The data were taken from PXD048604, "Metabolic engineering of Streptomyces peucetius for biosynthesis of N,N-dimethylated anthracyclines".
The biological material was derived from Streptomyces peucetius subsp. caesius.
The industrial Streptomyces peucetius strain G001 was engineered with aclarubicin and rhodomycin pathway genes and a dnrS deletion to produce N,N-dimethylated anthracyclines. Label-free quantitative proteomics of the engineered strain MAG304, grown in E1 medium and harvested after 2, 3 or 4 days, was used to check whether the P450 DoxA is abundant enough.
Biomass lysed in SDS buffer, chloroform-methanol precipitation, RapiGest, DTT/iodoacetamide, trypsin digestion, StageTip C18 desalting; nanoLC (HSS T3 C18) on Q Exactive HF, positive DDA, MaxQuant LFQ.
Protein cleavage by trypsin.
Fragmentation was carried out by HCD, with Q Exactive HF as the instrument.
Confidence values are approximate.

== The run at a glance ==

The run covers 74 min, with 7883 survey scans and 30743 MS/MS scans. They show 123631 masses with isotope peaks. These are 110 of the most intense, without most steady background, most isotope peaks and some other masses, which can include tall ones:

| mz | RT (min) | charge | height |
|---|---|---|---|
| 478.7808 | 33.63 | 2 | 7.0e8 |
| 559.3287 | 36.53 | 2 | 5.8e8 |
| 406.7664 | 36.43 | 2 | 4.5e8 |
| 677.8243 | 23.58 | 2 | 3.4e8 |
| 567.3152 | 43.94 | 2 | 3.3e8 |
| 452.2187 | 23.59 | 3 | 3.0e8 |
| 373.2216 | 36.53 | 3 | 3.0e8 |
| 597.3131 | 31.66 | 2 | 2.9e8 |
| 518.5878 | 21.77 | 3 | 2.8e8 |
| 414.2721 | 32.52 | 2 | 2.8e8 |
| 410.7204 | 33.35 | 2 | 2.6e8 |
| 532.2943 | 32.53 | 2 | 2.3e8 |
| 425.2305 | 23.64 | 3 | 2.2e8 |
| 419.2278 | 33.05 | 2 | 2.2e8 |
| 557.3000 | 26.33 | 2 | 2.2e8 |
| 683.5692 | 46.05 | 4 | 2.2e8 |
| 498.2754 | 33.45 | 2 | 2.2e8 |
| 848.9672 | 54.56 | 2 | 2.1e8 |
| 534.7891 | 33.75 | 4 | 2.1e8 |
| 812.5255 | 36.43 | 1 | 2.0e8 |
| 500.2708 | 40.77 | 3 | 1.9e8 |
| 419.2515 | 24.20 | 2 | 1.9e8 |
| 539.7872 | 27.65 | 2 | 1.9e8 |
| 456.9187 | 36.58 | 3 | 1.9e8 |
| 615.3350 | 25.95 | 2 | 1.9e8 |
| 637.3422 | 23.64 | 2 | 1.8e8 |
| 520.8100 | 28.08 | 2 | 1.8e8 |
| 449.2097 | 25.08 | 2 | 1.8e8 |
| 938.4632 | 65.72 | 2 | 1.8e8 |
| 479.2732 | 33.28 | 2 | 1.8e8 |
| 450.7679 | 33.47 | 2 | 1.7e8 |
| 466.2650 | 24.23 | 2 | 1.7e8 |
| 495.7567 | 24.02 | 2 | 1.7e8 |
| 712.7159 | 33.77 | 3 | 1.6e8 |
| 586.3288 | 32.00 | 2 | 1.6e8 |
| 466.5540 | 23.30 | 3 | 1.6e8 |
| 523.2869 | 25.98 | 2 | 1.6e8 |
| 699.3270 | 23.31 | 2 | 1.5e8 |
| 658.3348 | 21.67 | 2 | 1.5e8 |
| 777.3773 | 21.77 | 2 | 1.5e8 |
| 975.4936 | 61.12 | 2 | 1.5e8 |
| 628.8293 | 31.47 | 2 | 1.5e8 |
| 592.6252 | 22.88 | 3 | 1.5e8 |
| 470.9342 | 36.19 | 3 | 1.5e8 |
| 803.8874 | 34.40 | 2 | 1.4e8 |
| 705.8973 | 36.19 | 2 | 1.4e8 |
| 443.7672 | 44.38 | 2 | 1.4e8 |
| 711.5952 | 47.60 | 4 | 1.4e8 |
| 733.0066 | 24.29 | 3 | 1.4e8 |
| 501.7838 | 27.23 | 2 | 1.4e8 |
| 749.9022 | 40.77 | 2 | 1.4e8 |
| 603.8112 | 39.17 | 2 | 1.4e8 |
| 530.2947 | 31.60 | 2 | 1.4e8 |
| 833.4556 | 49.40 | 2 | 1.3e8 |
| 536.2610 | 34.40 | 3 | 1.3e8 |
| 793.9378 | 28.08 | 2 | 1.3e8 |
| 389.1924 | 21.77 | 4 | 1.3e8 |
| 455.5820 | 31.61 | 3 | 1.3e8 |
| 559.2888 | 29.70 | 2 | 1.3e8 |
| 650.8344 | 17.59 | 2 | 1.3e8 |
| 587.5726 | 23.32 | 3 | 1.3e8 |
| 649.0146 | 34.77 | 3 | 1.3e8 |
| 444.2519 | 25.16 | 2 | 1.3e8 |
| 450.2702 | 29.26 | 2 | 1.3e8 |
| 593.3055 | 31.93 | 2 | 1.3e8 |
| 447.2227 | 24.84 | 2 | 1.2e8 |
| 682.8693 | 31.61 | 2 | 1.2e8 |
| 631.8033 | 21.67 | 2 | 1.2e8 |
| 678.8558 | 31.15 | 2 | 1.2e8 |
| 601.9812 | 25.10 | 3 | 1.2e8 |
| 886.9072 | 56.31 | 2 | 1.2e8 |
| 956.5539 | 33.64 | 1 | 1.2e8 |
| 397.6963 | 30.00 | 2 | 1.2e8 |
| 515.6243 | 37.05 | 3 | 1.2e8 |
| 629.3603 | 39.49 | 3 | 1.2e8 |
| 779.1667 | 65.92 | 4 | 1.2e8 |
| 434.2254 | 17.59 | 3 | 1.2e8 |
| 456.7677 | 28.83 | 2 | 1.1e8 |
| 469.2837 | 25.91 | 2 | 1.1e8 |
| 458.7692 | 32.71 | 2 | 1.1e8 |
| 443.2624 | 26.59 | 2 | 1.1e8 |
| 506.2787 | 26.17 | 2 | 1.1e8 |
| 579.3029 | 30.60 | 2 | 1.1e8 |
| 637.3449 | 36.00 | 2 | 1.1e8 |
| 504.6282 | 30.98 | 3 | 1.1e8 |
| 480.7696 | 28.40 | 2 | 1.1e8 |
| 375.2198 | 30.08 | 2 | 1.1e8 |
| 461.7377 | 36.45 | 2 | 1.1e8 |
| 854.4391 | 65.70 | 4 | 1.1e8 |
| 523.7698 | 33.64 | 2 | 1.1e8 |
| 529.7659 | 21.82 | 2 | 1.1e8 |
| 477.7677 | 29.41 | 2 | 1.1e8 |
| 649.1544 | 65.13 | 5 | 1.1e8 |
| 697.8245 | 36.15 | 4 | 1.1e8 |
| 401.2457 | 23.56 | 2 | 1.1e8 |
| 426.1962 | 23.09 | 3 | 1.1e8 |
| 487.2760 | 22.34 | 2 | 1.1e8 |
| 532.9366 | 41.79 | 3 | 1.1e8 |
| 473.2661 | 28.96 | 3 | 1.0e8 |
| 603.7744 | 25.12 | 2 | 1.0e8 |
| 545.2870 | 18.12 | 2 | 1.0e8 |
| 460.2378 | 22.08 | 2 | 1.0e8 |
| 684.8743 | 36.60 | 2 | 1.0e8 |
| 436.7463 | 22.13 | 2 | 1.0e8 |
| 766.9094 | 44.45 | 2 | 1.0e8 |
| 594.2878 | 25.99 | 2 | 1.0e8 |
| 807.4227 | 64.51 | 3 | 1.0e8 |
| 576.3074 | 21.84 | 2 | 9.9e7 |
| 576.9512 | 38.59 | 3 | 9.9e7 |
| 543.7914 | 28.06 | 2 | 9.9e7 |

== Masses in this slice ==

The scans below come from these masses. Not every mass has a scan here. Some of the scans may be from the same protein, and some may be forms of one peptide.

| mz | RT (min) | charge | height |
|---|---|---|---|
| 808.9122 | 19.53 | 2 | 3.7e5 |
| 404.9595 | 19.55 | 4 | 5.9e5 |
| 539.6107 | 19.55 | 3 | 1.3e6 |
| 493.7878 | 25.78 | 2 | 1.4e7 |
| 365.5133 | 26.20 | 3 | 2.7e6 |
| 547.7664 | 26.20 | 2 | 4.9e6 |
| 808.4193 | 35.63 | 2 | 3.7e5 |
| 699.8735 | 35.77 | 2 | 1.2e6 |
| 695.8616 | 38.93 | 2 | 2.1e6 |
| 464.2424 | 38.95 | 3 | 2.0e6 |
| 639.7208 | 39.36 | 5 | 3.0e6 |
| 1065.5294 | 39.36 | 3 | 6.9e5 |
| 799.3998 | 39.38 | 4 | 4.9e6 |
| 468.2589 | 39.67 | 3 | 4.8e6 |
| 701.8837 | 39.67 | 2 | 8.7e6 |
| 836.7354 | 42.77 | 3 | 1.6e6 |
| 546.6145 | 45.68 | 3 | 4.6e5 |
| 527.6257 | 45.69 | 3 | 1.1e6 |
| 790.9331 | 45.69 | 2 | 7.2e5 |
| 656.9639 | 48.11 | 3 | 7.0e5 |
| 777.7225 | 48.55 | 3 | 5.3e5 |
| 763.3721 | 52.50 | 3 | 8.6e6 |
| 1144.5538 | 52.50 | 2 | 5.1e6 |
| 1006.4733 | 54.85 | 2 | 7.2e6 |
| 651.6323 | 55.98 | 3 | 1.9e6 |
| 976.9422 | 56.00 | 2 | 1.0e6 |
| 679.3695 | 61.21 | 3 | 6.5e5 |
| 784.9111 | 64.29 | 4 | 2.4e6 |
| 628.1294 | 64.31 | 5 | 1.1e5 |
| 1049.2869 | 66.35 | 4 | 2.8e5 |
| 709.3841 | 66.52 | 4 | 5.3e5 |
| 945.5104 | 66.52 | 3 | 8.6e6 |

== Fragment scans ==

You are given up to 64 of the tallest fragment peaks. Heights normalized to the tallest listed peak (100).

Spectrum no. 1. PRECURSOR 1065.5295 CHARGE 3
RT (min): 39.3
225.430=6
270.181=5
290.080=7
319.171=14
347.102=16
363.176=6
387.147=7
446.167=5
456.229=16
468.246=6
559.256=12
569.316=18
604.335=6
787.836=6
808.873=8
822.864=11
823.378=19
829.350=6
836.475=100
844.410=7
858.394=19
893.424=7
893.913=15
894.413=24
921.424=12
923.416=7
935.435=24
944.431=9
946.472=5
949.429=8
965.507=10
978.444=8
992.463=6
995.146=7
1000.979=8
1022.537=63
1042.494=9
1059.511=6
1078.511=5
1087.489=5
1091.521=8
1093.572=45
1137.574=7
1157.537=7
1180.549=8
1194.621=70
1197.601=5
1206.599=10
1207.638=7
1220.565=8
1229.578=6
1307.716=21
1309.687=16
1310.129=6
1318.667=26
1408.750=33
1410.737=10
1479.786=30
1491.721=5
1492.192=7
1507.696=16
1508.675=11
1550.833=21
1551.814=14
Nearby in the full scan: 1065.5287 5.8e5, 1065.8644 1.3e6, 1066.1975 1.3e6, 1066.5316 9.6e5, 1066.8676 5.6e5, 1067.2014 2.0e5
Best candidate: LVGC(+57.02)EPAGHGIETGEHAATLTAGEPGILHGSR, 99%
Protein: tryptophan synthase (trpB, A0MZ12)
Fragment matches: [(270.181, "b3"), (290.080, "C(+57.02)E internal"), (319.171, "y3"), (347.102, "GC(+57.02)E internal"), (363.176, "PAGH internal"), (446.167, "VGC(+57.02)E internal"), (456.229, "y4"), (559.256, "b5"), (569.316, "y5"), (822.864, "b16(2+)"), (836.475, "y8"), (858.394, "b17(2+)"), (893.424, "a9"), (893.913, "b18(2+)"), (894.413, "b18(2+) 13C"), (921.424, "b9"), (935.435, "b19-H2O(2+)"), (944.431, "b19(2+)"), (965.507, "y9"), (978.444, "b10"), (1000.979, "b20(2+)"), (1022.537, "y10"), (1042.494, "b21-H2O(2+)"), (1059.511, "precursor-H2O(3+)"), (1091.521, "b11"), (1093.572, "y11"), (1137.574, "y23(2+)"), (1194.621, "y12"), (1197.601, "y24-NH3(2+)"), (1220.565, "b12"), (1307.716, "y13"), (1310.129, "y27-NH3(2+)"), (1318.667, "y27(2+)"), (1408.750, "y14"), (1479.786, "y15"), (1491.721, "y30(2+)"), (1507.696, "b15"), (1550.833, "y16")]

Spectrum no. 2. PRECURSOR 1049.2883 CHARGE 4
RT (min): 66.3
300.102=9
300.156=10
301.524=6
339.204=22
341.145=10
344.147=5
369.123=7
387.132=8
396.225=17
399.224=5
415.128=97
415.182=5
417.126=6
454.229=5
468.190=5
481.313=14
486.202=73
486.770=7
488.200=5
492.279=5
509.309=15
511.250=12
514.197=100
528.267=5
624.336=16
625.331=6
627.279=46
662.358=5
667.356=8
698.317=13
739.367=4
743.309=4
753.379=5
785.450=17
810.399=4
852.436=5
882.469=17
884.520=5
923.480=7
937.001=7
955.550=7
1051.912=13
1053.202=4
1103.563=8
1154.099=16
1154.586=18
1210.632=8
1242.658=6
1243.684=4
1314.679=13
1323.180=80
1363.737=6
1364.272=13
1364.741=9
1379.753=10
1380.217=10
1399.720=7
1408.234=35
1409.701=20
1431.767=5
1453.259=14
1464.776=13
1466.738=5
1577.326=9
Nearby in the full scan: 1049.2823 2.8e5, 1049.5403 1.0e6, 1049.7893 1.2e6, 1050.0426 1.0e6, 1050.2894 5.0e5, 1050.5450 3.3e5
Best candidate: C(+39.99)VGDVLADIDPQLGLPQLTGFENHQGITHLGPTARPFAR, 40%; or other, 60%
Fragment matches: [(300.102, "b3"), (300.156, "LAD internal"), (339.204, "PQL internal"), (341.145, "DPQ internal"), (344.147, "DID internal"), (387.132, "a4"), (396.225, "PQLG internal"), (399.224, "DVLA internal"), (415.128, "b4"), (415.182, "ADID internal"), (454.229, "IDPQ internal"), (486.202, "a5"), (486.770, "y9(2+)"), (509.309, "PQLGL internal"), (514.197, "b5"), (627.279, "b6"), (662.358, "y12(2+)"), (698.317, "b7"), (882.469, "y24(3+)"), (937.001, "y17(2+)"), (1051.912, "y29(3+)"), (1103.563, "y20(2+)"), (1154.099, "y21(2+)"), (1210.632, "y22(2+)"), (1314.679, "y24-NH3(2+)"), (1323.180, "y24(2+)"), (1379.753, "y25(2+)"), (1399.720, "y26-NH3(2+)"), (1408.234, "y26(2+)"), (1464.776, "y27(2+)"), (1577.326, "y29(2+)")]

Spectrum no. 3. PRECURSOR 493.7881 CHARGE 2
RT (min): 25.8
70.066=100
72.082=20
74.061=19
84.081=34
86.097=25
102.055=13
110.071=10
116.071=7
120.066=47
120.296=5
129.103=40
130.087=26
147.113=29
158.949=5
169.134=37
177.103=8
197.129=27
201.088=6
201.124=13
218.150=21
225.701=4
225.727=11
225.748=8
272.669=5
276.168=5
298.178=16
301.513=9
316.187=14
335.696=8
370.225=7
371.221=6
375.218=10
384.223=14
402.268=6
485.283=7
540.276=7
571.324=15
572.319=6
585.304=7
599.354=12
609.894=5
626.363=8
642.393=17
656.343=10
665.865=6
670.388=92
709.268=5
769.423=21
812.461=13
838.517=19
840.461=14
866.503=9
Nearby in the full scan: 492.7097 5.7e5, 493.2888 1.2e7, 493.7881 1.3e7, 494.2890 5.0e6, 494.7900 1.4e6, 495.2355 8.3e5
Best candidate: EALRDALAK, 75%; or other, 25%
Fragment matches: [(84.081, "immonium K-NH3"), (86.097, "immonium L/I"), (102.055, "a1"), (129.103, "y1-H2O"), (130.087, "y1-NH3"), (147.113, "y1"), (201.088, "b2"), (201.124, "y2-NH3"), (218.150, "y2"), (402.268, "y4"), (585.304, "b5"), (656.343, "b6"), (769.423, "b7"), (812.461, "a8"), (840.461, "b8")]

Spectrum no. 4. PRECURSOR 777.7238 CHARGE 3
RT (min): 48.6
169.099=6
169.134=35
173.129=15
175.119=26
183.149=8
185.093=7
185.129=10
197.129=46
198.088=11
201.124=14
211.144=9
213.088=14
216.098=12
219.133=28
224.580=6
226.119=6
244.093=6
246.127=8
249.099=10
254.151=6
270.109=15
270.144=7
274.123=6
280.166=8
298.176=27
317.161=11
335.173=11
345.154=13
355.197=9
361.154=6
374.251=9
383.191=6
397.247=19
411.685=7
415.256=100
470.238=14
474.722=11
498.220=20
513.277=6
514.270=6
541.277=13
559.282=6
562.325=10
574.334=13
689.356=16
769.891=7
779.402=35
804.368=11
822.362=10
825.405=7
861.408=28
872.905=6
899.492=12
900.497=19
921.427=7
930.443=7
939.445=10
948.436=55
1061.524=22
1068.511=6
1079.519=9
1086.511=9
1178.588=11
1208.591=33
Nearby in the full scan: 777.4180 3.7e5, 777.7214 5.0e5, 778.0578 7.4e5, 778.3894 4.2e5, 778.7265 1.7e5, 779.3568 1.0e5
Best candidate: IAPDGLDGPSTVFLSGDDAEAKR, 90%
Fragment matches: [(175.119, "y1"), (185.129, "b2"), (270.109, "PDG internal"), (374.251, "y3"), (383.191, "PDGL internal"), (474.722, "y9(2+)"), (498.220, "PDGLD internal"), (574.334, "y5"), (689.356, "y6"), (825.405, "y16(2+)"), (861.408, "y8"), (948.436, "y9"), (1061.524, "y10"), (1208.591, "y11")]

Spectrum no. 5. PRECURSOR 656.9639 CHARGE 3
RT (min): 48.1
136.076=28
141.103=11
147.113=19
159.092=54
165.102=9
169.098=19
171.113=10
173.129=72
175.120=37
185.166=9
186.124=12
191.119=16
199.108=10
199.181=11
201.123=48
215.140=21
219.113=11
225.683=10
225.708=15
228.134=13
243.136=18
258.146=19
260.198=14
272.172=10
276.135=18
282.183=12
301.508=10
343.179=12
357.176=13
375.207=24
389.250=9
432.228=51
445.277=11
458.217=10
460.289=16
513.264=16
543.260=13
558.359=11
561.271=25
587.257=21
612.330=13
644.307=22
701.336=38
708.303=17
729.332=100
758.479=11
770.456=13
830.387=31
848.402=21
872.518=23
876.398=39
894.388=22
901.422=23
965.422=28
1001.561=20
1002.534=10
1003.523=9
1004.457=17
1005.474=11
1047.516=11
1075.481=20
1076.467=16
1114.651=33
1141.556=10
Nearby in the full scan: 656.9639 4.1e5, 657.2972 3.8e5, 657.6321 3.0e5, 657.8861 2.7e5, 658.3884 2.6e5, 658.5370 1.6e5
Best candidate: WRDEAAFQAWM(+15.99)EGPMK, 99%
Fragment matches: [(147.113, "y1"), (159.092, "immonium W"), (375.207, "y3"), (432.228, "y4"), (458.217, "b3"), (543.260, "y5-H2O"), (561.271, "y5"), (587.257, "b4"), (644.307, "y6-CH4SO"), (701.336, "a6"), (708.303, "y6"), (729.332, "b6"), (830.387, "y7-CH4SO"), (848.402, "a7"), (876.398, "b7"), (894.388, "y7"), (901.422, "y8-CH4SO"), (965.422, "y8"), (1004.457, "b8"), (1075.481, "b9"), (1076.467, "y9-NH3")]
Probably co-isolated: TVLENVTLGQIK, charge 2, m/z 657.89; its peaks: b2 201.123, y2 260.198, y4 445.277, y5 558.359, y7 758.479, y8 872.518, y9 1001.561, y10 1114.651

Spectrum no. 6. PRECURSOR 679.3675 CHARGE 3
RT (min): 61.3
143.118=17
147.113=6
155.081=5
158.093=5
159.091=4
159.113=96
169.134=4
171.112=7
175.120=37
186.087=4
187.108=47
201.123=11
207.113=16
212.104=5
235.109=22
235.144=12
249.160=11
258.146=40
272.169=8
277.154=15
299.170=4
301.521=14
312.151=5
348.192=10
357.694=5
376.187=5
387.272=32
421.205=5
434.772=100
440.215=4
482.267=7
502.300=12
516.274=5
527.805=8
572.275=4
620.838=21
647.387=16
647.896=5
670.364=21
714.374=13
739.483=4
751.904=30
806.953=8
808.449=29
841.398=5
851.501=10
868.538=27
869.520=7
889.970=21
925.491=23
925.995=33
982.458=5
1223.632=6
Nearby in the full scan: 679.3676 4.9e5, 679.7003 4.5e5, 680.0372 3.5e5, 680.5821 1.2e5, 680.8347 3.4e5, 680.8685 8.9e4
Best candidate: SVAYLYVGEADPLRDVLR, 99%
Fragment matches: [(143.118, "VA-CO internal"), (158.093, "y1-NH3"), (159.113, "a2"), (171.112, "VA internal"), (175.120, "y1"), (187.108, "b2"), (207.113, "AY-CO internal"), (235.109, "AY internal"), (249.160, "YL-CO internal"), (258.146, "b3"), (277.154, "YL internal"), (348.192, "AYL internal"), (387.272, "y3"), (421.205, "b4"), (434.772, "y7(2+)"), (502.300, "y4"), (527.805, "y9(2+)"), (620.838, "y11(2+)"), (751.904, "y13(2+)"), (808.449, "y14(2+)"), (868.538, "y7"), (889.970, "y15(2+)"), (925.491, "y16(2+)"), (925.995, "y16(2+) 13C"), (1223.632, "y11-NH3")]

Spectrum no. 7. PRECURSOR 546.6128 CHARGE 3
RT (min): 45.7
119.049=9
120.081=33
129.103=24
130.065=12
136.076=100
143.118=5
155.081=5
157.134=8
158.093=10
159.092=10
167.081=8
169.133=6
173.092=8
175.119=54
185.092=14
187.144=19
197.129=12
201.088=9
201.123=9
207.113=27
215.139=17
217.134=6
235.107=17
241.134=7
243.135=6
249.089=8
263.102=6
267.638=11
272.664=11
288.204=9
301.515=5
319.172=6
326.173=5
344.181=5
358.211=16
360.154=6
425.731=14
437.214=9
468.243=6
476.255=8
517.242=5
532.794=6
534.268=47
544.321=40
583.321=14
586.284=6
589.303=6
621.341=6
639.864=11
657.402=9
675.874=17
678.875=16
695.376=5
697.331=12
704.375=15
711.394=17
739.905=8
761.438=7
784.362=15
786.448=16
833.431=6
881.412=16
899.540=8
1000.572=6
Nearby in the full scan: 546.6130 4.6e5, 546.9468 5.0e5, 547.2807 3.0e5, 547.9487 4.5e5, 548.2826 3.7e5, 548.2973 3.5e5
Best candidate: M(+15.99)EFDVTIEIPKGSR, 99%
Protein: Inorganic pyrophosphatase (ppa, A0ABY6IHV6)
Fragment matches: [(120.081, "immonium F"), (158.093, "y1-NH3"), (175.119, "y1"), (249.089, "a2"), (272.664, "y5(2+)"), (319.172, "y3"), (326.173, "TIE-H2O internal"), (344.181, "TIE internal"), (360.154, "b3-CH4SO"), (544.321, "y5"), (657.402, "y6"), (786.448, "y7"), (899.540, "y8"), (1000.572, "y9")]

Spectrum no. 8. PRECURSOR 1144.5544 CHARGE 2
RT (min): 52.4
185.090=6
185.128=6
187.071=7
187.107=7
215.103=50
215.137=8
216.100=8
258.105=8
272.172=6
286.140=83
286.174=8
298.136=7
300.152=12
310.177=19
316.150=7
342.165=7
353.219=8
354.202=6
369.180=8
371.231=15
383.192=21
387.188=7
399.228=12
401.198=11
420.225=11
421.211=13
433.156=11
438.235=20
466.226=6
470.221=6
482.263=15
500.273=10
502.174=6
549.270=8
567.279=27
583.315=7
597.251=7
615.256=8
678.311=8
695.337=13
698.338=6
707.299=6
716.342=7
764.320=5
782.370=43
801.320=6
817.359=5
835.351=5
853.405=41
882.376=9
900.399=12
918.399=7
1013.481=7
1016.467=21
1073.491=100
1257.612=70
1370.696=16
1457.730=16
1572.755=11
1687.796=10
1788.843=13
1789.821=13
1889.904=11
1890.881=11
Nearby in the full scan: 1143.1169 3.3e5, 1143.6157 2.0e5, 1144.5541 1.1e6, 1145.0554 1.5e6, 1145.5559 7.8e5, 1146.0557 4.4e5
Best candidate: VDALTTDDSILAGYASQEQYK, 99%
Fragment matches: [(185.128, "AL internal"), (187.071, "DA internal"), (187.107, "a2"), (215.103, "b2"), (216.100, "SQ internal"), (286.140, "b3"), (286.174, "ALT internal"), (310.177, "y2"), (316.150, "DSI internal"), (371.231, "a4"), (399.228, "b4"), (420.225, "y3-H2O"), (421.211, "y3-NH3"), (433.156, "TTDD internal"), (438.235, "y3"), (482.263, "b5-H2O"), (500.273, "b5"), (549.270, "y4-H2O"), (567.279, "y4"), (583.315, "b6-H2O"), (678.311, "y5-NH3"), (695.337, "y5"), (698.338, "b7-H2O"), (716.342, "b7"), (782.370, "y6"), (853.405, "y7"), (900.399, "b9-H2O"), (918.399, "b9"), (1013.481, "b10-H2O"), (1016.467, "y8"), (1073.491, "y9"), (1257.612, "y11"), (1370.696, "y12"), (1457.730, "y13"), (1572.755, "y14"), (1687.796, "y15"), (1788.843, "y16")]

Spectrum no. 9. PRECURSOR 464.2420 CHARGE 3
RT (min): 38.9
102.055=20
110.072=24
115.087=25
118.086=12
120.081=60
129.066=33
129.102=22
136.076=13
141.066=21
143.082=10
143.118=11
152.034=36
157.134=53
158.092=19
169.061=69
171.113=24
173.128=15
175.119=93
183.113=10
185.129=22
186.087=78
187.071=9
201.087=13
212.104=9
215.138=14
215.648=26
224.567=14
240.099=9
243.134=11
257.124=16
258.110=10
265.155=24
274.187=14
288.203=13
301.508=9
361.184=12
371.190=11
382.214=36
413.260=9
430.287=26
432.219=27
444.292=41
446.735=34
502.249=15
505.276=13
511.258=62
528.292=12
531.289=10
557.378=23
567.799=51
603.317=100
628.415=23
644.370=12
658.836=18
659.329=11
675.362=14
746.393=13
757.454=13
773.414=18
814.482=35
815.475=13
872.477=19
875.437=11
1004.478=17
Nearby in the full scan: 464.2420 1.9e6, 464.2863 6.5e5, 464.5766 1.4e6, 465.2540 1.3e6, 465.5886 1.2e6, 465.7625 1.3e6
Best candidate: GQAIEEAFDRVR, 99%
Fragment matches: [(102.055, "immonium E"), (120.081, "immonium F"), (157.134, "AI-CO internal"), (158.092, "a2"), (169.061, "b2-NH3"), (175.119, "y1"), (185.129, "AI internal"), (186.087, "b2"), (201.087, "EA internal"), (215.138, "IE-CO internal"), (215.648, "y3(2+)"), (240.099, "b3-NH3"), (243.134, "IE internal"), (257.124, "b3"), (274.187, "y2"), (382.214, "y6(2+)"), (413.260, "y3-NH3"), (430.287, "y3"), (446.735, "y7(2+)"), (502.249, "y8-H2O(2+)"), (511.258, "y8(2+)"), (528.292, "y4-NH3"), (567.799, "y9(2+)"), (603.317, "y10(2+)"), (658.836, "y11-NH3(2+)"), (675.362, "y5-NH3"), (746.393, "y6-NH3"), (875.437, "y7-NH3"), (1004.478, "y8-NH3")]

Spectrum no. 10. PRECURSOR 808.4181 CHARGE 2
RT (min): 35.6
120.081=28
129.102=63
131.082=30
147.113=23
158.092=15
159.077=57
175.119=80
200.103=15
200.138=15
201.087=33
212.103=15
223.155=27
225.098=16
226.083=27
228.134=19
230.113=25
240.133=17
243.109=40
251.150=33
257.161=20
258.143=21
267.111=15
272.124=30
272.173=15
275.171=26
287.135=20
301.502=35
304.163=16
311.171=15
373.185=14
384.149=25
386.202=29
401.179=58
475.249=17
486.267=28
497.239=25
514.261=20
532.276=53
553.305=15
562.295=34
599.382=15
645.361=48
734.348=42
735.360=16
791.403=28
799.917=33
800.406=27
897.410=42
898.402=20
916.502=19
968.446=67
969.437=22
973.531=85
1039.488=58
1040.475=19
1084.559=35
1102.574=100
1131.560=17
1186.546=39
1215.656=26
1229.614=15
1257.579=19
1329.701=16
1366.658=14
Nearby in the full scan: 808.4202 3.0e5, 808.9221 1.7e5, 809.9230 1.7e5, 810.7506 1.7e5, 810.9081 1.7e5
Best candidate: SAQNIEGGTILGAEQK, 99%
Protein: Alkaline phosphatase D family protein (OGH68_24635, A0ABY6IBH0)
Fragment matches: [(129.102, "y1-H2O"), (131.082, "a2"), (147.113, "y1"), (159.077, "b2"), (257.161, "y2-H2O"), (258.143, "y2-NH3"), (275.171, "y2"), (287.135, "b3"), (373.185, "a4"), (384.149, "b4-NH3"), (386.202, "y3-H2O"), (401.179, "b4"), (475.249, "y4"), (486.267, "a5"), (497.239, "b5-NH3"), (514.261, "b5"), (532.276, "y5"), (645.361, "y6"), (916.502, "y9"), (973.531, "y10"), (1084.559, "b11"), (1102.574, "y11"), (1215.656, "y12"), (1329.701, "y13")]

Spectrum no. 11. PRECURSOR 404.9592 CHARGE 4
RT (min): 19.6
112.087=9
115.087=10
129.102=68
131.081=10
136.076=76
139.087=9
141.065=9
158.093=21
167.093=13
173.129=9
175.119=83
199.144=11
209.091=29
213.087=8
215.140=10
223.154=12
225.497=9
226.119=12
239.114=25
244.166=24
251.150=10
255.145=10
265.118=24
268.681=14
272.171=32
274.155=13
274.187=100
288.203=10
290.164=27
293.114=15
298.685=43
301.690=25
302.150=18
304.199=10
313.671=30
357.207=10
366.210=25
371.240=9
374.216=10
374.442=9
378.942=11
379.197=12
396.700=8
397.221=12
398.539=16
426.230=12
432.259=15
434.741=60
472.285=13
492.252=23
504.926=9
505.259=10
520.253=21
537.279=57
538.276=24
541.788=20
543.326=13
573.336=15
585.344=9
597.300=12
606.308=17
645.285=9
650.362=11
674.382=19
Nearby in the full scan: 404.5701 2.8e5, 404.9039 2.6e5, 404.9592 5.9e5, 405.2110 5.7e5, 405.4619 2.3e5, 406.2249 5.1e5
Best candidate: NKYEVDHETGRIR, 99%
Protein: Inorganic pyrophosphatase (ppa, A0ABY6IHV6)
Fragment matches: [(112.087, "immonium R-NH3"), (136.076, "immonium Y"), (158.093, "y1-NH3"), (175.119, "y1"), (226.119, "b2-NH3"), (288.203, "y2"), (290.164, "y7(3+)"), (301.690, "y5(2+)"), (357.207, "y6-H2O(2+)"), (366.210, "y6(2+)"), (426.230, "y7-NH3(2+)"), (434.741, "y7(2+)"), (492.252, "y8(2+)"), (541.788, "y9(2+)"), (585.344, "y5-NH3"), (597.300, "y10-H2O(2+)"), (606.308, "y10(2+)")]

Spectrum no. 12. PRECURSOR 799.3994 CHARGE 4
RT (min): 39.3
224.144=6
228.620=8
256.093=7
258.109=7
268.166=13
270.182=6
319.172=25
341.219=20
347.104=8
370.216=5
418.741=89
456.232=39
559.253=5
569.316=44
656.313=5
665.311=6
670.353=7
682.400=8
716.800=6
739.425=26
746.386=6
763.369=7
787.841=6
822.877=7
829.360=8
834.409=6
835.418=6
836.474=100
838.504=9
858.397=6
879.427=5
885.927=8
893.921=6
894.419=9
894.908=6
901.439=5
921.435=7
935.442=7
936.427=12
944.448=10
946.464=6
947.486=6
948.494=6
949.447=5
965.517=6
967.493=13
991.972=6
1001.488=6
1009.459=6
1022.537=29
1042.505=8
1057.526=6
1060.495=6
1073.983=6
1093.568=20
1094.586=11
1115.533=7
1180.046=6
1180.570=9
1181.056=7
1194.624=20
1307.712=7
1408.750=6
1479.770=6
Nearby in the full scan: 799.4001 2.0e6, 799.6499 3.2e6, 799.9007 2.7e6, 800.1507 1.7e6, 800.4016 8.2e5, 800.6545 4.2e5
The same neutral mass as scan 1, in a different charge state and at about the same time. Recurring here: that scan's y8, y9, y10, y11, y12, y13, y14 and y15.
Best candidate: LVGC(+57.02)EPAGHGIETGEHAATLTAGEPGILHGSR, 99%
Protein: tryptophan synthase (trpB, A0MZ12)
Fragment matches: [(228.620, "y4(2+)"), (258.109, "AGE internal"), (268.166, "PGI internal"), (270.182, "b3"), (319.172, "y3"), (347.104, "GC(+57.02)E internal"), (370.216, "y7(2+)"), (418.741, "y8(2+)"), (456.232, "y4"), (559.253, "b5"), (569.316, "y5"), (656.313, "b6"), (682.400, "y6"), (739.425, "y7"), (822.877, "b16(2+)"), (836.474, "y8"), (858.397, "b17(2+)"), (893.921, "b18(2+)"), (894.419, "b18(2+) 13C"), (921.435, "b9"), (935.442, "b19-H2O(2+)"), (944.448, "b19(2+)"), (948.494, "y9-NH3"), (965.517, "y9"), (991.972, "b20-H2O(2+)"), (1022.537, "y10"), (1042.505, "b21-H2O(2+)"), (1093.568, "y11"), (1115.533, "b23(2+)"), (1180.046, "b24(2+)"), (1194.624, "y12"), (1307.712, "y13"), (1408.750, "y14"), (1479.770, "y15")]

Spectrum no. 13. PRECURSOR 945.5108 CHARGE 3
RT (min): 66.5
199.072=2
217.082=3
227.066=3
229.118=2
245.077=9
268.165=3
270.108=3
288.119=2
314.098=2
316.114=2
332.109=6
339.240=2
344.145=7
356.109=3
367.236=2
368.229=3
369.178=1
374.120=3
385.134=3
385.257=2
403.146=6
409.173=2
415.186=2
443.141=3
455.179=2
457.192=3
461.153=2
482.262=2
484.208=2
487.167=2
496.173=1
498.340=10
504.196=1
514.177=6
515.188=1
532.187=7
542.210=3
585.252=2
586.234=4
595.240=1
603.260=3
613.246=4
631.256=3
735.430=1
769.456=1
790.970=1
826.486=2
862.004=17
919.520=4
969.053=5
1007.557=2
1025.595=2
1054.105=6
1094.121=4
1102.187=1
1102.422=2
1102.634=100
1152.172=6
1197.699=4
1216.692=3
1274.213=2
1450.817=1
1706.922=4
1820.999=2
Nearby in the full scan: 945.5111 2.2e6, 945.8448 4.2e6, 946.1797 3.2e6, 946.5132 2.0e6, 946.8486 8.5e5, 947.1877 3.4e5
Best candidate: ASEDEVPGLVDAAINRPFALAAELPLR, 99%
Fragment matches: [(199.072, "SE-H2O internal"), (217.082, "SE internal"), (227.066, "ED-H2O internal"), (229.118, "EV internal"), (245.077, "ED internal"), (268.165, "PGL internal"), (270.108, "b3-H2O"), (288.119, "b3"), (314.098, "SED-H2O internal"), (332.109, "SED internal"), (344.145, "DEV internal"), (356.109, "EDE-H2O internal"), (367.236, "VPGL internal"), (368.229, "y3-NH3"), (374.120, "EDE internal"), (385.134, "b4-H2O"), (385.257, "y3"), (403.146, "b4"), (461.153, "SEDE internal"), (482.262, "PGLVD internal"), (498.340, "y4"), (504.196, "a5"), (514.177, "b5-H2O"), (532.187, "b5"), (603.260, "a6"), (613.246, "b6-H2O"), (631.256, "b6"), (769.456, "y7"), (790.970, "y14(2+)"), (826.486, "y15(2+)"), (862.004, "y16(2+)"), (919.520, "y17(2+)"), (969.053, "y18(2+)"), (1025.595, "y19(2+)"), (1054.105, "y20(2+)"), (1094.121, "y21-NH3(2+)"), (1102.634, "y21(2+)"), (1152.172, "y22(2+)"), (1197.699, "y11"), (1216.692, "y23(2+)"), (1274.213, "y24(2+)"), (1450.817, "y13-NH3"), (1820.999, "y17-NH3")]

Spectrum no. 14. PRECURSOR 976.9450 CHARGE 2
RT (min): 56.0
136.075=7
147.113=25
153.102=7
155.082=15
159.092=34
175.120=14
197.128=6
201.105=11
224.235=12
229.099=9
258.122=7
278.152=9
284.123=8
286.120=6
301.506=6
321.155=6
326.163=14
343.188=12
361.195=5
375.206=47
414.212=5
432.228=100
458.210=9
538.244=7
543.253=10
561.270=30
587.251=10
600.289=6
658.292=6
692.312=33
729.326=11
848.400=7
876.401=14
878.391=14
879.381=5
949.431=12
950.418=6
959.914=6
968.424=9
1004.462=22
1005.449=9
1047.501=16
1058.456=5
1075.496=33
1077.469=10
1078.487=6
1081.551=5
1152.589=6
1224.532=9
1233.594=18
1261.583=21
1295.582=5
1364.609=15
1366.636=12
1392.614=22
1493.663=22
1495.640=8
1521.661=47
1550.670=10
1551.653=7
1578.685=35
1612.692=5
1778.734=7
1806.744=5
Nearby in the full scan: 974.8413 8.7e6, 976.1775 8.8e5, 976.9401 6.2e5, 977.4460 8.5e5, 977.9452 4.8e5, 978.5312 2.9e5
Against scan 5, this peptide measures about 15.99 Da lighter. Recurring here: that scan's b6, b7, b8, b9, y1, y3, y4 and y5. Shifted by that mass: that scan's y6 to 692.312, y7 to 878.391, y8 to 949.431.
Best candidate: WRDEAAFQAWMEGPMK, 99%
Fragment matches: [(147.113, "y1"), (155.082, "GP internal"), (159.092, "immonium W"), (201.105, "PM-CO internal"), (229.099, "PM internal"), (258.122, "AW internal"), (278.152, "y2"), (284.123, "EGP internal"), (286.120, "GPM internal"), (326.163, "b2-NH3"), (343.188, "b2"), (375.206, "y3"), (432.228, "y4"), (458.210, "b3"), (538.244, "b9(2+)"), (543.253, "y5-H2O"), (561.270, "y5"), (587.251, "b4"), (658.292, "b5"), (692.312, "y6"), (729.326, "b6"), (848.400, "a7"), (876.401, "b7"), (878.391, "y7"), (949.431, "y8"), (968.424, "precursor-NH3(2+)"), (1004.462, "b8"), (1047.501, "a9"), (1058.456, "b9-NH3"), (1075.496, "b9"), (1077.469, "y9"), (1224.532, "y10"), (1261.583, "b10"), (1295.582, "y11"), (1366.636, "y12"), (1392.614, "b11"), (1493.663, "a12"), (1521.661, "b12"), (1578.685, "b13"), (1806.744, "b15")]

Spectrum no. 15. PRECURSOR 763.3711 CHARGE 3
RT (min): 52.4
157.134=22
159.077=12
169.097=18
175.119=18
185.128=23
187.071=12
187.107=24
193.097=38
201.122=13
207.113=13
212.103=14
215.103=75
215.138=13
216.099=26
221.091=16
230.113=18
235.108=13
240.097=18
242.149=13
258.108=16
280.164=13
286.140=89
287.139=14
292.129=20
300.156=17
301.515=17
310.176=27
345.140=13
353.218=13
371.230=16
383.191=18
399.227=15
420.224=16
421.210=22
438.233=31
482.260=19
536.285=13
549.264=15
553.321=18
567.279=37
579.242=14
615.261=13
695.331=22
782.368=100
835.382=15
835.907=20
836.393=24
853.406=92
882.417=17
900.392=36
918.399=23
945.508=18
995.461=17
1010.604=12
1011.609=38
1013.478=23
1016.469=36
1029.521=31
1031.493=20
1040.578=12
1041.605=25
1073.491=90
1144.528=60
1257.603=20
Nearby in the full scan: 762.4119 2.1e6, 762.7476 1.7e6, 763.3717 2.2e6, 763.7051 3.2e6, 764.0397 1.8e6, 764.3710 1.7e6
Same neutral mass as scan 8, in a different charge state and at about the same time. Recurring here: that scan's y3, y4, y5, y6, y7, y8, y9 and y11.
Best candidate: VDALTTDDSILAGYASQEQYK, 99%
Fragment matches: [(157.134, "AL-CO internal"), (159.077, "AS internal"), (185.128, "AL internal"), (187.071, "DA internal"), (187.107, "a2"), (193.097, "GY-CO internal"), (201.122, "SI internal"), (207.113, "YA-CO internal"), (215.103, "b2"), (215.138, "LT internal"), (216.099, "SQ internal"), (221.091, "GY internal"), (230.113, "QE-CO internal"), (235.108, "YA internal"), (240.097, "QE-H2O internal"), (242.149, "LAG internal"), (258.108, "QE internal"), (286.140, "b3"), (292.129, "QY internal"), (300.156, "DAL internal"), (310.176, "y2"), (345.140, "SQE internal"), (371.230, "a4"), (399.227, "b4"), (420.224, "y3-H2O"), (421.210, "y3-NH3"), (438.233, "y3"), (482.260, "b5-H2O"), (549.264, "y4-H2O"), (567.279, "y4"), (695.331, "y5"), (782.368, "y6"), (853.406, "y7"), (900.392, "b9-H2O"), (918.399, "b9"), (1013.478, "b10-H2O"), (1016.469, "y8"), (1031.493, "b10"), (1073.491, "y9"), (1144.528, "y10"), (1257.603, "y11")]

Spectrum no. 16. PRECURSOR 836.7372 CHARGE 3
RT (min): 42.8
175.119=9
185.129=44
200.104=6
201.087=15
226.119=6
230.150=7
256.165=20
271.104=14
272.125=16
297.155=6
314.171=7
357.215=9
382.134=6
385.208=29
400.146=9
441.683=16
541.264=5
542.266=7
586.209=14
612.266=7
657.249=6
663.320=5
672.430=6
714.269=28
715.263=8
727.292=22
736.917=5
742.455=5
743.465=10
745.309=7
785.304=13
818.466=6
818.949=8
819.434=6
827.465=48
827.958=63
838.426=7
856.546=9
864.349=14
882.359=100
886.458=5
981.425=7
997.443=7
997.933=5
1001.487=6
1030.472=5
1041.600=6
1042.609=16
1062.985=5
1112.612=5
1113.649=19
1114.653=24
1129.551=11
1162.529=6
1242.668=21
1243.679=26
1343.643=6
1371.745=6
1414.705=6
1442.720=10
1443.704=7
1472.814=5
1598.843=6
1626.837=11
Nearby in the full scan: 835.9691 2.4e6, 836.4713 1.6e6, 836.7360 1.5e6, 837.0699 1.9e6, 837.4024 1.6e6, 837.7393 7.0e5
Best candidate: IAAEIQDETDRLTAVPAGAGEEDH, 90%
Protein: DUF7455 domain-containing protein (OGH68_27805, A0ABY6ID09)
Fragment matches: [(185.129, "b2"), (200.104, "AGA internal"), (226.119, "PAG internal"), (256.165, "b3"), (271.104, "y2"), (272.125, "AAE internal"), (297.155, "PAGA internal"), (314.171, "AEI internal"), (357.215, "a4"), (382.134, "y3-H2O"), (385.208, "b4"), (400.146, "y3"), (441.683, "y9(2+)"), (586.209, "y5"), (657.249, "y6"), (714.269, "y7"), (785.304, "y8"), (864.349, "y9-H2O"), (882.359, "y9"), (981.425, "y10"), (997.443, "y19-NH3(2+)"), (1162.529, "y22(2+)"), (1598.843, "a15"), (1626.837, "b15")]

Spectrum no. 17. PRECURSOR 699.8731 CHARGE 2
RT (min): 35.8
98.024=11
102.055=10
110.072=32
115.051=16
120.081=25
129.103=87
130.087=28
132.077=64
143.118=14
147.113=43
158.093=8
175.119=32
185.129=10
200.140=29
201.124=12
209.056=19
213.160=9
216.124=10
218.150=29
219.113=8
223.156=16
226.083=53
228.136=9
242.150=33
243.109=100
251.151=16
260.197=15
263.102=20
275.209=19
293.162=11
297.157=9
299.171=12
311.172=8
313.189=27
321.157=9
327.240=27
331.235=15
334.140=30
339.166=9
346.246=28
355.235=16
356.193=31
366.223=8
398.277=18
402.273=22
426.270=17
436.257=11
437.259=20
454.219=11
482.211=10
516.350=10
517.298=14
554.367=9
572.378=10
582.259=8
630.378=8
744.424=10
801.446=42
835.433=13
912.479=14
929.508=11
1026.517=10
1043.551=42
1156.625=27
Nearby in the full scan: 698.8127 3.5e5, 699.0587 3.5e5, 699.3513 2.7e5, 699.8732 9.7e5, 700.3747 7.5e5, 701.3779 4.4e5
Best candidate: NQLNQGNLDAALK, 99%
Fragment matches: [(129.103, "y1-H2O"), (130.087, "y1-NH3"), (147.113, "y1"), (226.083, "b2-NH3"), (243.109, "b2"), (260.197, "y2"), (331.235, "y3"), (339.166, "b3-NH3"), (356.193, "b3"), (402.273, "y4"), (517.298, "y5"), (630.378, "y6"), (744.424, "y7"), (801.446, "y8"), (912.479, "y9-NH3"), (929.508, "y9"), (1026.517, "y10-NH3"), (1043.551, "y10"), (1156.625, "y11")]

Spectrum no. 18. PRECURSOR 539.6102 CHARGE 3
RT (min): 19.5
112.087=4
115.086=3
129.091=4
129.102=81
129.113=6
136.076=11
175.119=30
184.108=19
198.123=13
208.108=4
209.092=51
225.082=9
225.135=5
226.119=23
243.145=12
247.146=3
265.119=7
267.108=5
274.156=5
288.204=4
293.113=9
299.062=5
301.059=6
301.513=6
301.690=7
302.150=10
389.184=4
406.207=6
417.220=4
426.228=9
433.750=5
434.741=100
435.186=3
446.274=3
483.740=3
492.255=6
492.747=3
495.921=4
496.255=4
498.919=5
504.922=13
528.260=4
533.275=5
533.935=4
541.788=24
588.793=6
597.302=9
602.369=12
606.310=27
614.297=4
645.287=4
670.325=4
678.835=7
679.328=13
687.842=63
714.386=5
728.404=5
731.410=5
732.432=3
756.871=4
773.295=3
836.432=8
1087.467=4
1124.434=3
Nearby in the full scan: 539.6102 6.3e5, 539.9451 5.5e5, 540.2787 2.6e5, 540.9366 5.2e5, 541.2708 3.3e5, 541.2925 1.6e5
Same neutral mass as scan 11, at another charge and at about the same time. Recurring here: that scan's y1, y2, y5(2+), y7(2+), y8(2+), y9(2+) and y10(2+).
Best candidate: NKYEVDHETGRIR, 99%
Protein: Inorganic pyrophosphatase (ppa, A0ABY6IHV6)
Fragment matches: [(112.087, "immonium R-NH3"), (129.113, "immonium R"), (136.076, "immonium Y"), (175.119, "y1"), (225.135, "b2-H2O"), (226.119, "b2-NH3"), (243.145, "b2"), (265.119, "YE-CO internal"), (267.108, "HE internal"), (288.204, "y2"), (293.113, "YE internal"), (301.690, "y5(2+)"), (389.184, "b3-NH3"), (406.207, "b3"), (426.228, "y7-NH3(2+)"), (434.741, "y7(2+)"), (483.740, "y8-NH3(2+)"), (492.255, "y8(2+)"), (533.275, "y9-NH3(2+)"), (533.935, "precursor-NH3(3+)"), (541.788, "y9(2+)"), (597.302, "y10-H2O(2+)"), (602.369, "y5"), (606.310, "y10(2+)"), (678.835, "y11-H2O(2+)"), (679.328, "y11-NH3(2+)"), (687.842, "y11(2+)"), (714.386, "y6-NH3"), (731.410, "y6")]

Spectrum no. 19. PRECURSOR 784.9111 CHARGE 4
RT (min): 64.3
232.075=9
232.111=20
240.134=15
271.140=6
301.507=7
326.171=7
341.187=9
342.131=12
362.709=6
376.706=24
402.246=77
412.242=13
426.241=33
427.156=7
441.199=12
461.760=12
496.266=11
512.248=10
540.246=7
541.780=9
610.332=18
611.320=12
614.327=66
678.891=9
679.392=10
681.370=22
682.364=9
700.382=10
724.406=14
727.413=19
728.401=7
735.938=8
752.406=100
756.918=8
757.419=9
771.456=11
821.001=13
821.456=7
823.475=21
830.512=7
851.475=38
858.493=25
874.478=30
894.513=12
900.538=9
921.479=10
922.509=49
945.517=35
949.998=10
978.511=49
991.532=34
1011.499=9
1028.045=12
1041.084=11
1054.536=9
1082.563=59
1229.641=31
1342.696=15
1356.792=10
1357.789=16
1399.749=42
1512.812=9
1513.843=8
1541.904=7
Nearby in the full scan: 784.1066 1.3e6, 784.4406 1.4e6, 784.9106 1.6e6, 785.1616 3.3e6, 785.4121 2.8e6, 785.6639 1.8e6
Best candidate: AGRLPDAAVAC(+57.02)VGGGSNAIGLFHAFIPDAGVR, 99%
Protein: tryptophan synthase (trpB, A0MZ12)
Fragment matches: [(232.075, "AC(+57.02) internal"), (271.140, "VGGG internal"), (326.171, "LPD internal"), (341.187, "b7(2+)"), (376.706, "b8(2+)"), (402.246, "y4"), (426.241, "b9(2+)"), (461.760, "b10(2+)"), (541.780, "b11(2+)"), (610.332, "b6"), (614.327, "y6"), (681.370, "b7"), (700.382, "y13(2+)"), (724.406, "a8"), (727.413, "y7"), (752.406, "b8"), (756.918, "y14(2+)"), (757.419, "y14(2+) 13C"), (823.475, "a9"), (851.475, "b9"), (874.478, "y8"), (894.513, "a10"), (921.479, "y18(2+)"), (922.509, "b10"), (945.517, "y9"), (949.998, "y19(2+)"), (978.511, "y20(2+)"), (1082.563, "y10"), (1229.641, "y11"), (1399.749, "y13"), (1512.812, "y14")]

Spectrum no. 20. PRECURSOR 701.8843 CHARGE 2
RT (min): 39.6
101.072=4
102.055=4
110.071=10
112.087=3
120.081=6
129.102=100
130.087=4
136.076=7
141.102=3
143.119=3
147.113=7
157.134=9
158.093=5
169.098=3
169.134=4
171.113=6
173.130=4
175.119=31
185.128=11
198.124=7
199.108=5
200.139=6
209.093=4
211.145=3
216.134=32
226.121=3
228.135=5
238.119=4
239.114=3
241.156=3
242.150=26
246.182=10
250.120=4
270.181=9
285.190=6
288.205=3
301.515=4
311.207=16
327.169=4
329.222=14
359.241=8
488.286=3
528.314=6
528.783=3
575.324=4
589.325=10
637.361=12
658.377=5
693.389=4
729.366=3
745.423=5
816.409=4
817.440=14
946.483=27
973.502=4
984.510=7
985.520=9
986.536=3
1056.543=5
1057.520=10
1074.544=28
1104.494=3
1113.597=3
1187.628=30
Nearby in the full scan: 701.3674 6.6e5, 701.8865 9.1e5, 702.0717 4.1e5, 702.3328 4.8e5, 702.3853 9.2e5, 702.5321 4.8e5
Best candidate: SKLQEDLTEAIR, 99%
Fragment matches: [(101.072, "immonium Q"), (102.055, "immonium E"), (112.087, "immonium R-NH3"), (157.134, "AI-CO internal"), (158.093, "y1-NH3"), (175.119, "y1"), (185.128, "AI internal"), (198.124, "b2-H2O"), (199.108, "b2-NH3"), (216.134, "b2"), (242.150, "LQ internal"), (288.205, "y2"), (311.207, "b3-H2O"), (329.222, "b3"), (359.241, "y3"), (488.286, "y4"), (589.325, "y5"), (817.440, "y7"), (946.483, "y8"), (1056.543, "y9-H2O"), (1057.520, "y9-NH3"), (1074.544, "y9"), (1187.628, "y10")]

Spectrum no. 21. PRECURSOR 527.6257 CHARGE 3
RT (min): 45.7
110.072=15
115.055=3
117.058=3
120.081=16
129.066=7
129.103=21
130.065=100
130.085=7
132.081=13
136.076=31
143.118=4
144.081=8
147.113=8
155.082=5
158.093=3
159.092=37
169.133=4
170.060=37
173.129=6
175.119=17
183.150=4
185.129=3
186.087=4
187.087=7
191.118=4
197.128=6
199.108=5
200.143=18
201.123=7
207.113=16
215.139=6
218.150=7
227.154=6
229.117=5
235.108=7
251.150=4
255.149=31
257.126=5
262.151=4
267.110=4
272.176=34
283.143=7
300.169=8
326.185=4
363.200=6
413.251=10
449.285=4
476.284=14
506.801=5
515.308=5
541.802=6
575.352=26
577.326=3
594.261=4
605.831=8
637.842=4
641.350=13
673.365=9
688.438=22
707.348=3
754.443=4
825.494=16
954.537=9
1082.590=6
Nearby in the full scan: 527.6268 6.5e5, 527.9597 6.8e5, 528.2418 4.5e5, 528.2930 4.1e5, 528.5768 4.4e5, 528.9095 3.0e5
Best candidate: WLAGAGAEHLVLTSR, 99%
Fragment matches: [(110.072, "immonium H"), (158.093, "y1-NH3"), (159.092, "immonium W"), (175.119, "y1"), (186.087, "GAG internal"), (257.126, "AGAG internal"), (262.151, "y2"), (272.176, "a2"), (300.169, "b2"), (363.200, "y3"), (413.251, "y7(2+)"), (476.284, "y4"), (541.802, "y10(2+)"), (575.352, "y5"), (577.326, "y11(2+)"), (605.831, "y12(2+)"), (641.350, "y13(2+)"), (688.438, "y6"), (825.494, "y7"), (954.537, "y8"), (1082.590, "y10")]

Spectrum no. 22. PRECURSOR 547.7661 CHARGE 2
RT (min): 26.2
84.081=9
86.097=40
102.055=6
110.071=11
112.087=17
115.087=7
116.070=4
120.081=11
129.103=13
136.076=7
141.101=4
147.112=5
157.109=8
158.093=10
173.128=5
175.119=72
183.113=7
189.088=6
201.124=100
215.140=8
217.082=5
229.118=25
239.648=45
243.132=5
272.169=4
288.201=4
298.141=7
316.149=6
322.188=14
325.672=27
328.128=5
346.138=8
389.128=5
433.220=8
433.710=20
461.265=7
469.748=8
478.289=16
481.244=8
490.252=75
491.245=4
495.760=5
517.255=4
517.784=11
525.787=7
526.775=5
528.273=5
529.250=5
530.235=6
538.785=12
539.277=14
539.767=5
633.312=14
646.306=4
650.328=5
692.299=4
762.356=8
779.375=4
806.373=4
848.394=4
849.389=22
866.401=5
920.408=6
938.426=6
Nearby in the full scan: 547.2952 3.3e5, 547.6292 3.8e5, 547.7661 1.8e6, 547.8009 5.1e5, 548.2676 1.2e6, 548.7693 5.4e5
Best candidate: DLSEGDFRR, 98%
Fragment matches: [(86.097, "immonium L/I"), (102.055, "immonium E"), (112.087, "immonium R-NH3"), (120.081, "immonium F"), (157.109, "y1-H2O"), (158.093, "y1-NH3"), (175.119, "y1"), (189.088, "SE-CO internal"), (201.124, "a2"), (217.082, "SE internal"), (229.118, "b2"), (298.141, "b3-H2O"), (316.149, "b3"), (325.672, "y5(2+)"), (389.128, "SEGD internal"), (433.710, "y7(2+)"), (461.265, "y3-NH3"), (478.289, "y3"), (481.244, "y8-H2O(2+)"), (490.252, "y8(2+)"), (633.312, "y5-NH3"), (762.356, "y6-NH3"), (779.375, "y6"), (848.394, "y7-H2O"), (849.389, "y7-NH3"), (920.408, "b8")]

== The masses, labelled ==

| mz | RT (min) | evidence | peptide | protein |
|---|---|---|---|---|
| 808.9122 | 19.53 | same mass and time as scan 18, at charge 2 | NKYEVDHETGRIR | ppa |
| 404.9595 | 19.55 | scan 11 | NKYEVDHETGRIR | ppa |
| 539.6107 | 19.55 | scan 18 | NKYEVDHETGRIR | ppa |
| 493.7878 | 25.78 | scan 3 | EALRDALAK (uncertain) | - |
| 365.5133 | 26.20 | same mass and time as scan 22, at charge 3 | DLSEGDFRR | - |
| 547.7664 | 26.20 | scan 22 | DLSEGDFRR | - |
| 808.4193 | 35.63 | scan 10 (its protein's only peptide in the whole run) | SAQNIEGGTILGAEQK | Alkaline phosphatase D family protein (A0ABY6IBH0) (rests on one peptide) |
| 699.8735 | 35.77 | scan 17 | NQLNQGNLDAALK | - |
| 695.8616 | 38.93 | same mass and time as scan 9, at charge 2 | GQAIEEAFDRVR | - |
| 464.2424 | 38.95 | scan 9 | GQAIEEAFDRVR | - |
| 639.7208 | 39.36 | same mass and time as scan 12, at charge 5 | LVGC(+57.02)EPAGHGIETGEHAATLTAGEPGILHGSR | trpB |
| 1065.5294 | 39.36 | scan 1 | LVGC(+57.02)EPAGHGIETGEHAATLTAGEPGILHGSR | trpB |
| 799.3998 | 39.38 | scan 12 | LVGC(+57.02)EPAGHGIETGEHAATLTAGEPGILHGSR | trpB |
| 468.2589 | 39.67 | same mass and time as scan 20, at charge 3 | SKLQEDLTEAIR | - |
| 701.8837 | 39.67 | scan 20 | SKLQEDLTEAIR | - |
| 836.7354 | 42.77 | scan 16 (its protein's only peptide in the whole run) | IAAEIQDETDRLTAVPAGAGEEDH | DUF7455 domain-containing protein (A0ABY6ID09) (rests on one peptide) |
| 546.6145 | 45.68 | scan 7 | M(+15.99)EFDVTIEIPKGSR | ppa |
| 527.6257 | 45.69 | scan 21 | WLAGAGAEHLVLTSR | - |
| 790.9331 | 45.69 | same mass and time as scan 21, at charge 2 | WLAGAGAEHLVLTSR | - |
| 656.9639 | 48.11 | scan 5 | WRDEAAFQAWM(+15.99)EGPMK | - |
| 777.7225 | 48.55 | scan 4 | IAPDGLDGPSTVFLSGDDAEAKR | - |
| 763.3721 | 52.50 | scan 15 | VDALTTDDSILAGYASQEQYK | - |
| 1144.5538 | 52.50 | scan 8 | VDALTTDDSILAGYASQEQYK | - |
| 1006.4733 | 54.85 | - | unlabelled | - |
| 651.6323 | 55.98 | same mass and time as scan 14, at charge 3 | WRDEAAFQAWMEGPMK | - |
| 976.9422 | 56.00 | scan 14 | WRDEAAFQAWMEGPMK | - |
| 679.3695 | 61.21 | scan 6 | SVAYLYVGEADPLRDVLR | - |
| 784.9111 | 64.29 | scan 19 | AGRLPDAAVAC(+57.02)VGGGSNAIGLFHAFIPDAGVR | trpB |
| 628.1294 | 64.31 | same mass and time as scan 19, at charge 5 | AGRLPDAAVAC(+57.02)VGGGSNAIGLFHAFIPDAGVR | trpB |
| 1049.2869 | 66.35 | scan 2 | C(+39.99)VGDVLADIDPQLGLPQLTGFENHQGITHLGPTARPFAR (only a guess) | - |
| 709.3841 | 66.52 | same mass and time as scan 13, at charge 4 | ASEDEVPGLVDAAINRPFALAAELPLR | - |
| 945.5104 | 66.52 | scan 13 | ASEDEVPGLVDAAINRPFALAAELPLR | - |

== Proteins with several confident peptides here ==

- Scans 1, 12 and 19: 2 peptides of tryptophan synthase (trpB, A0MZ12). These scans cover residues 107-170 of its 190 residues.
- Scans 7, 11 and 18: 2 peptides of Inorganic pyrophosphatase (ppa, A0ABY6IHV6). These scans cover residues 1-27 of its 164 residues.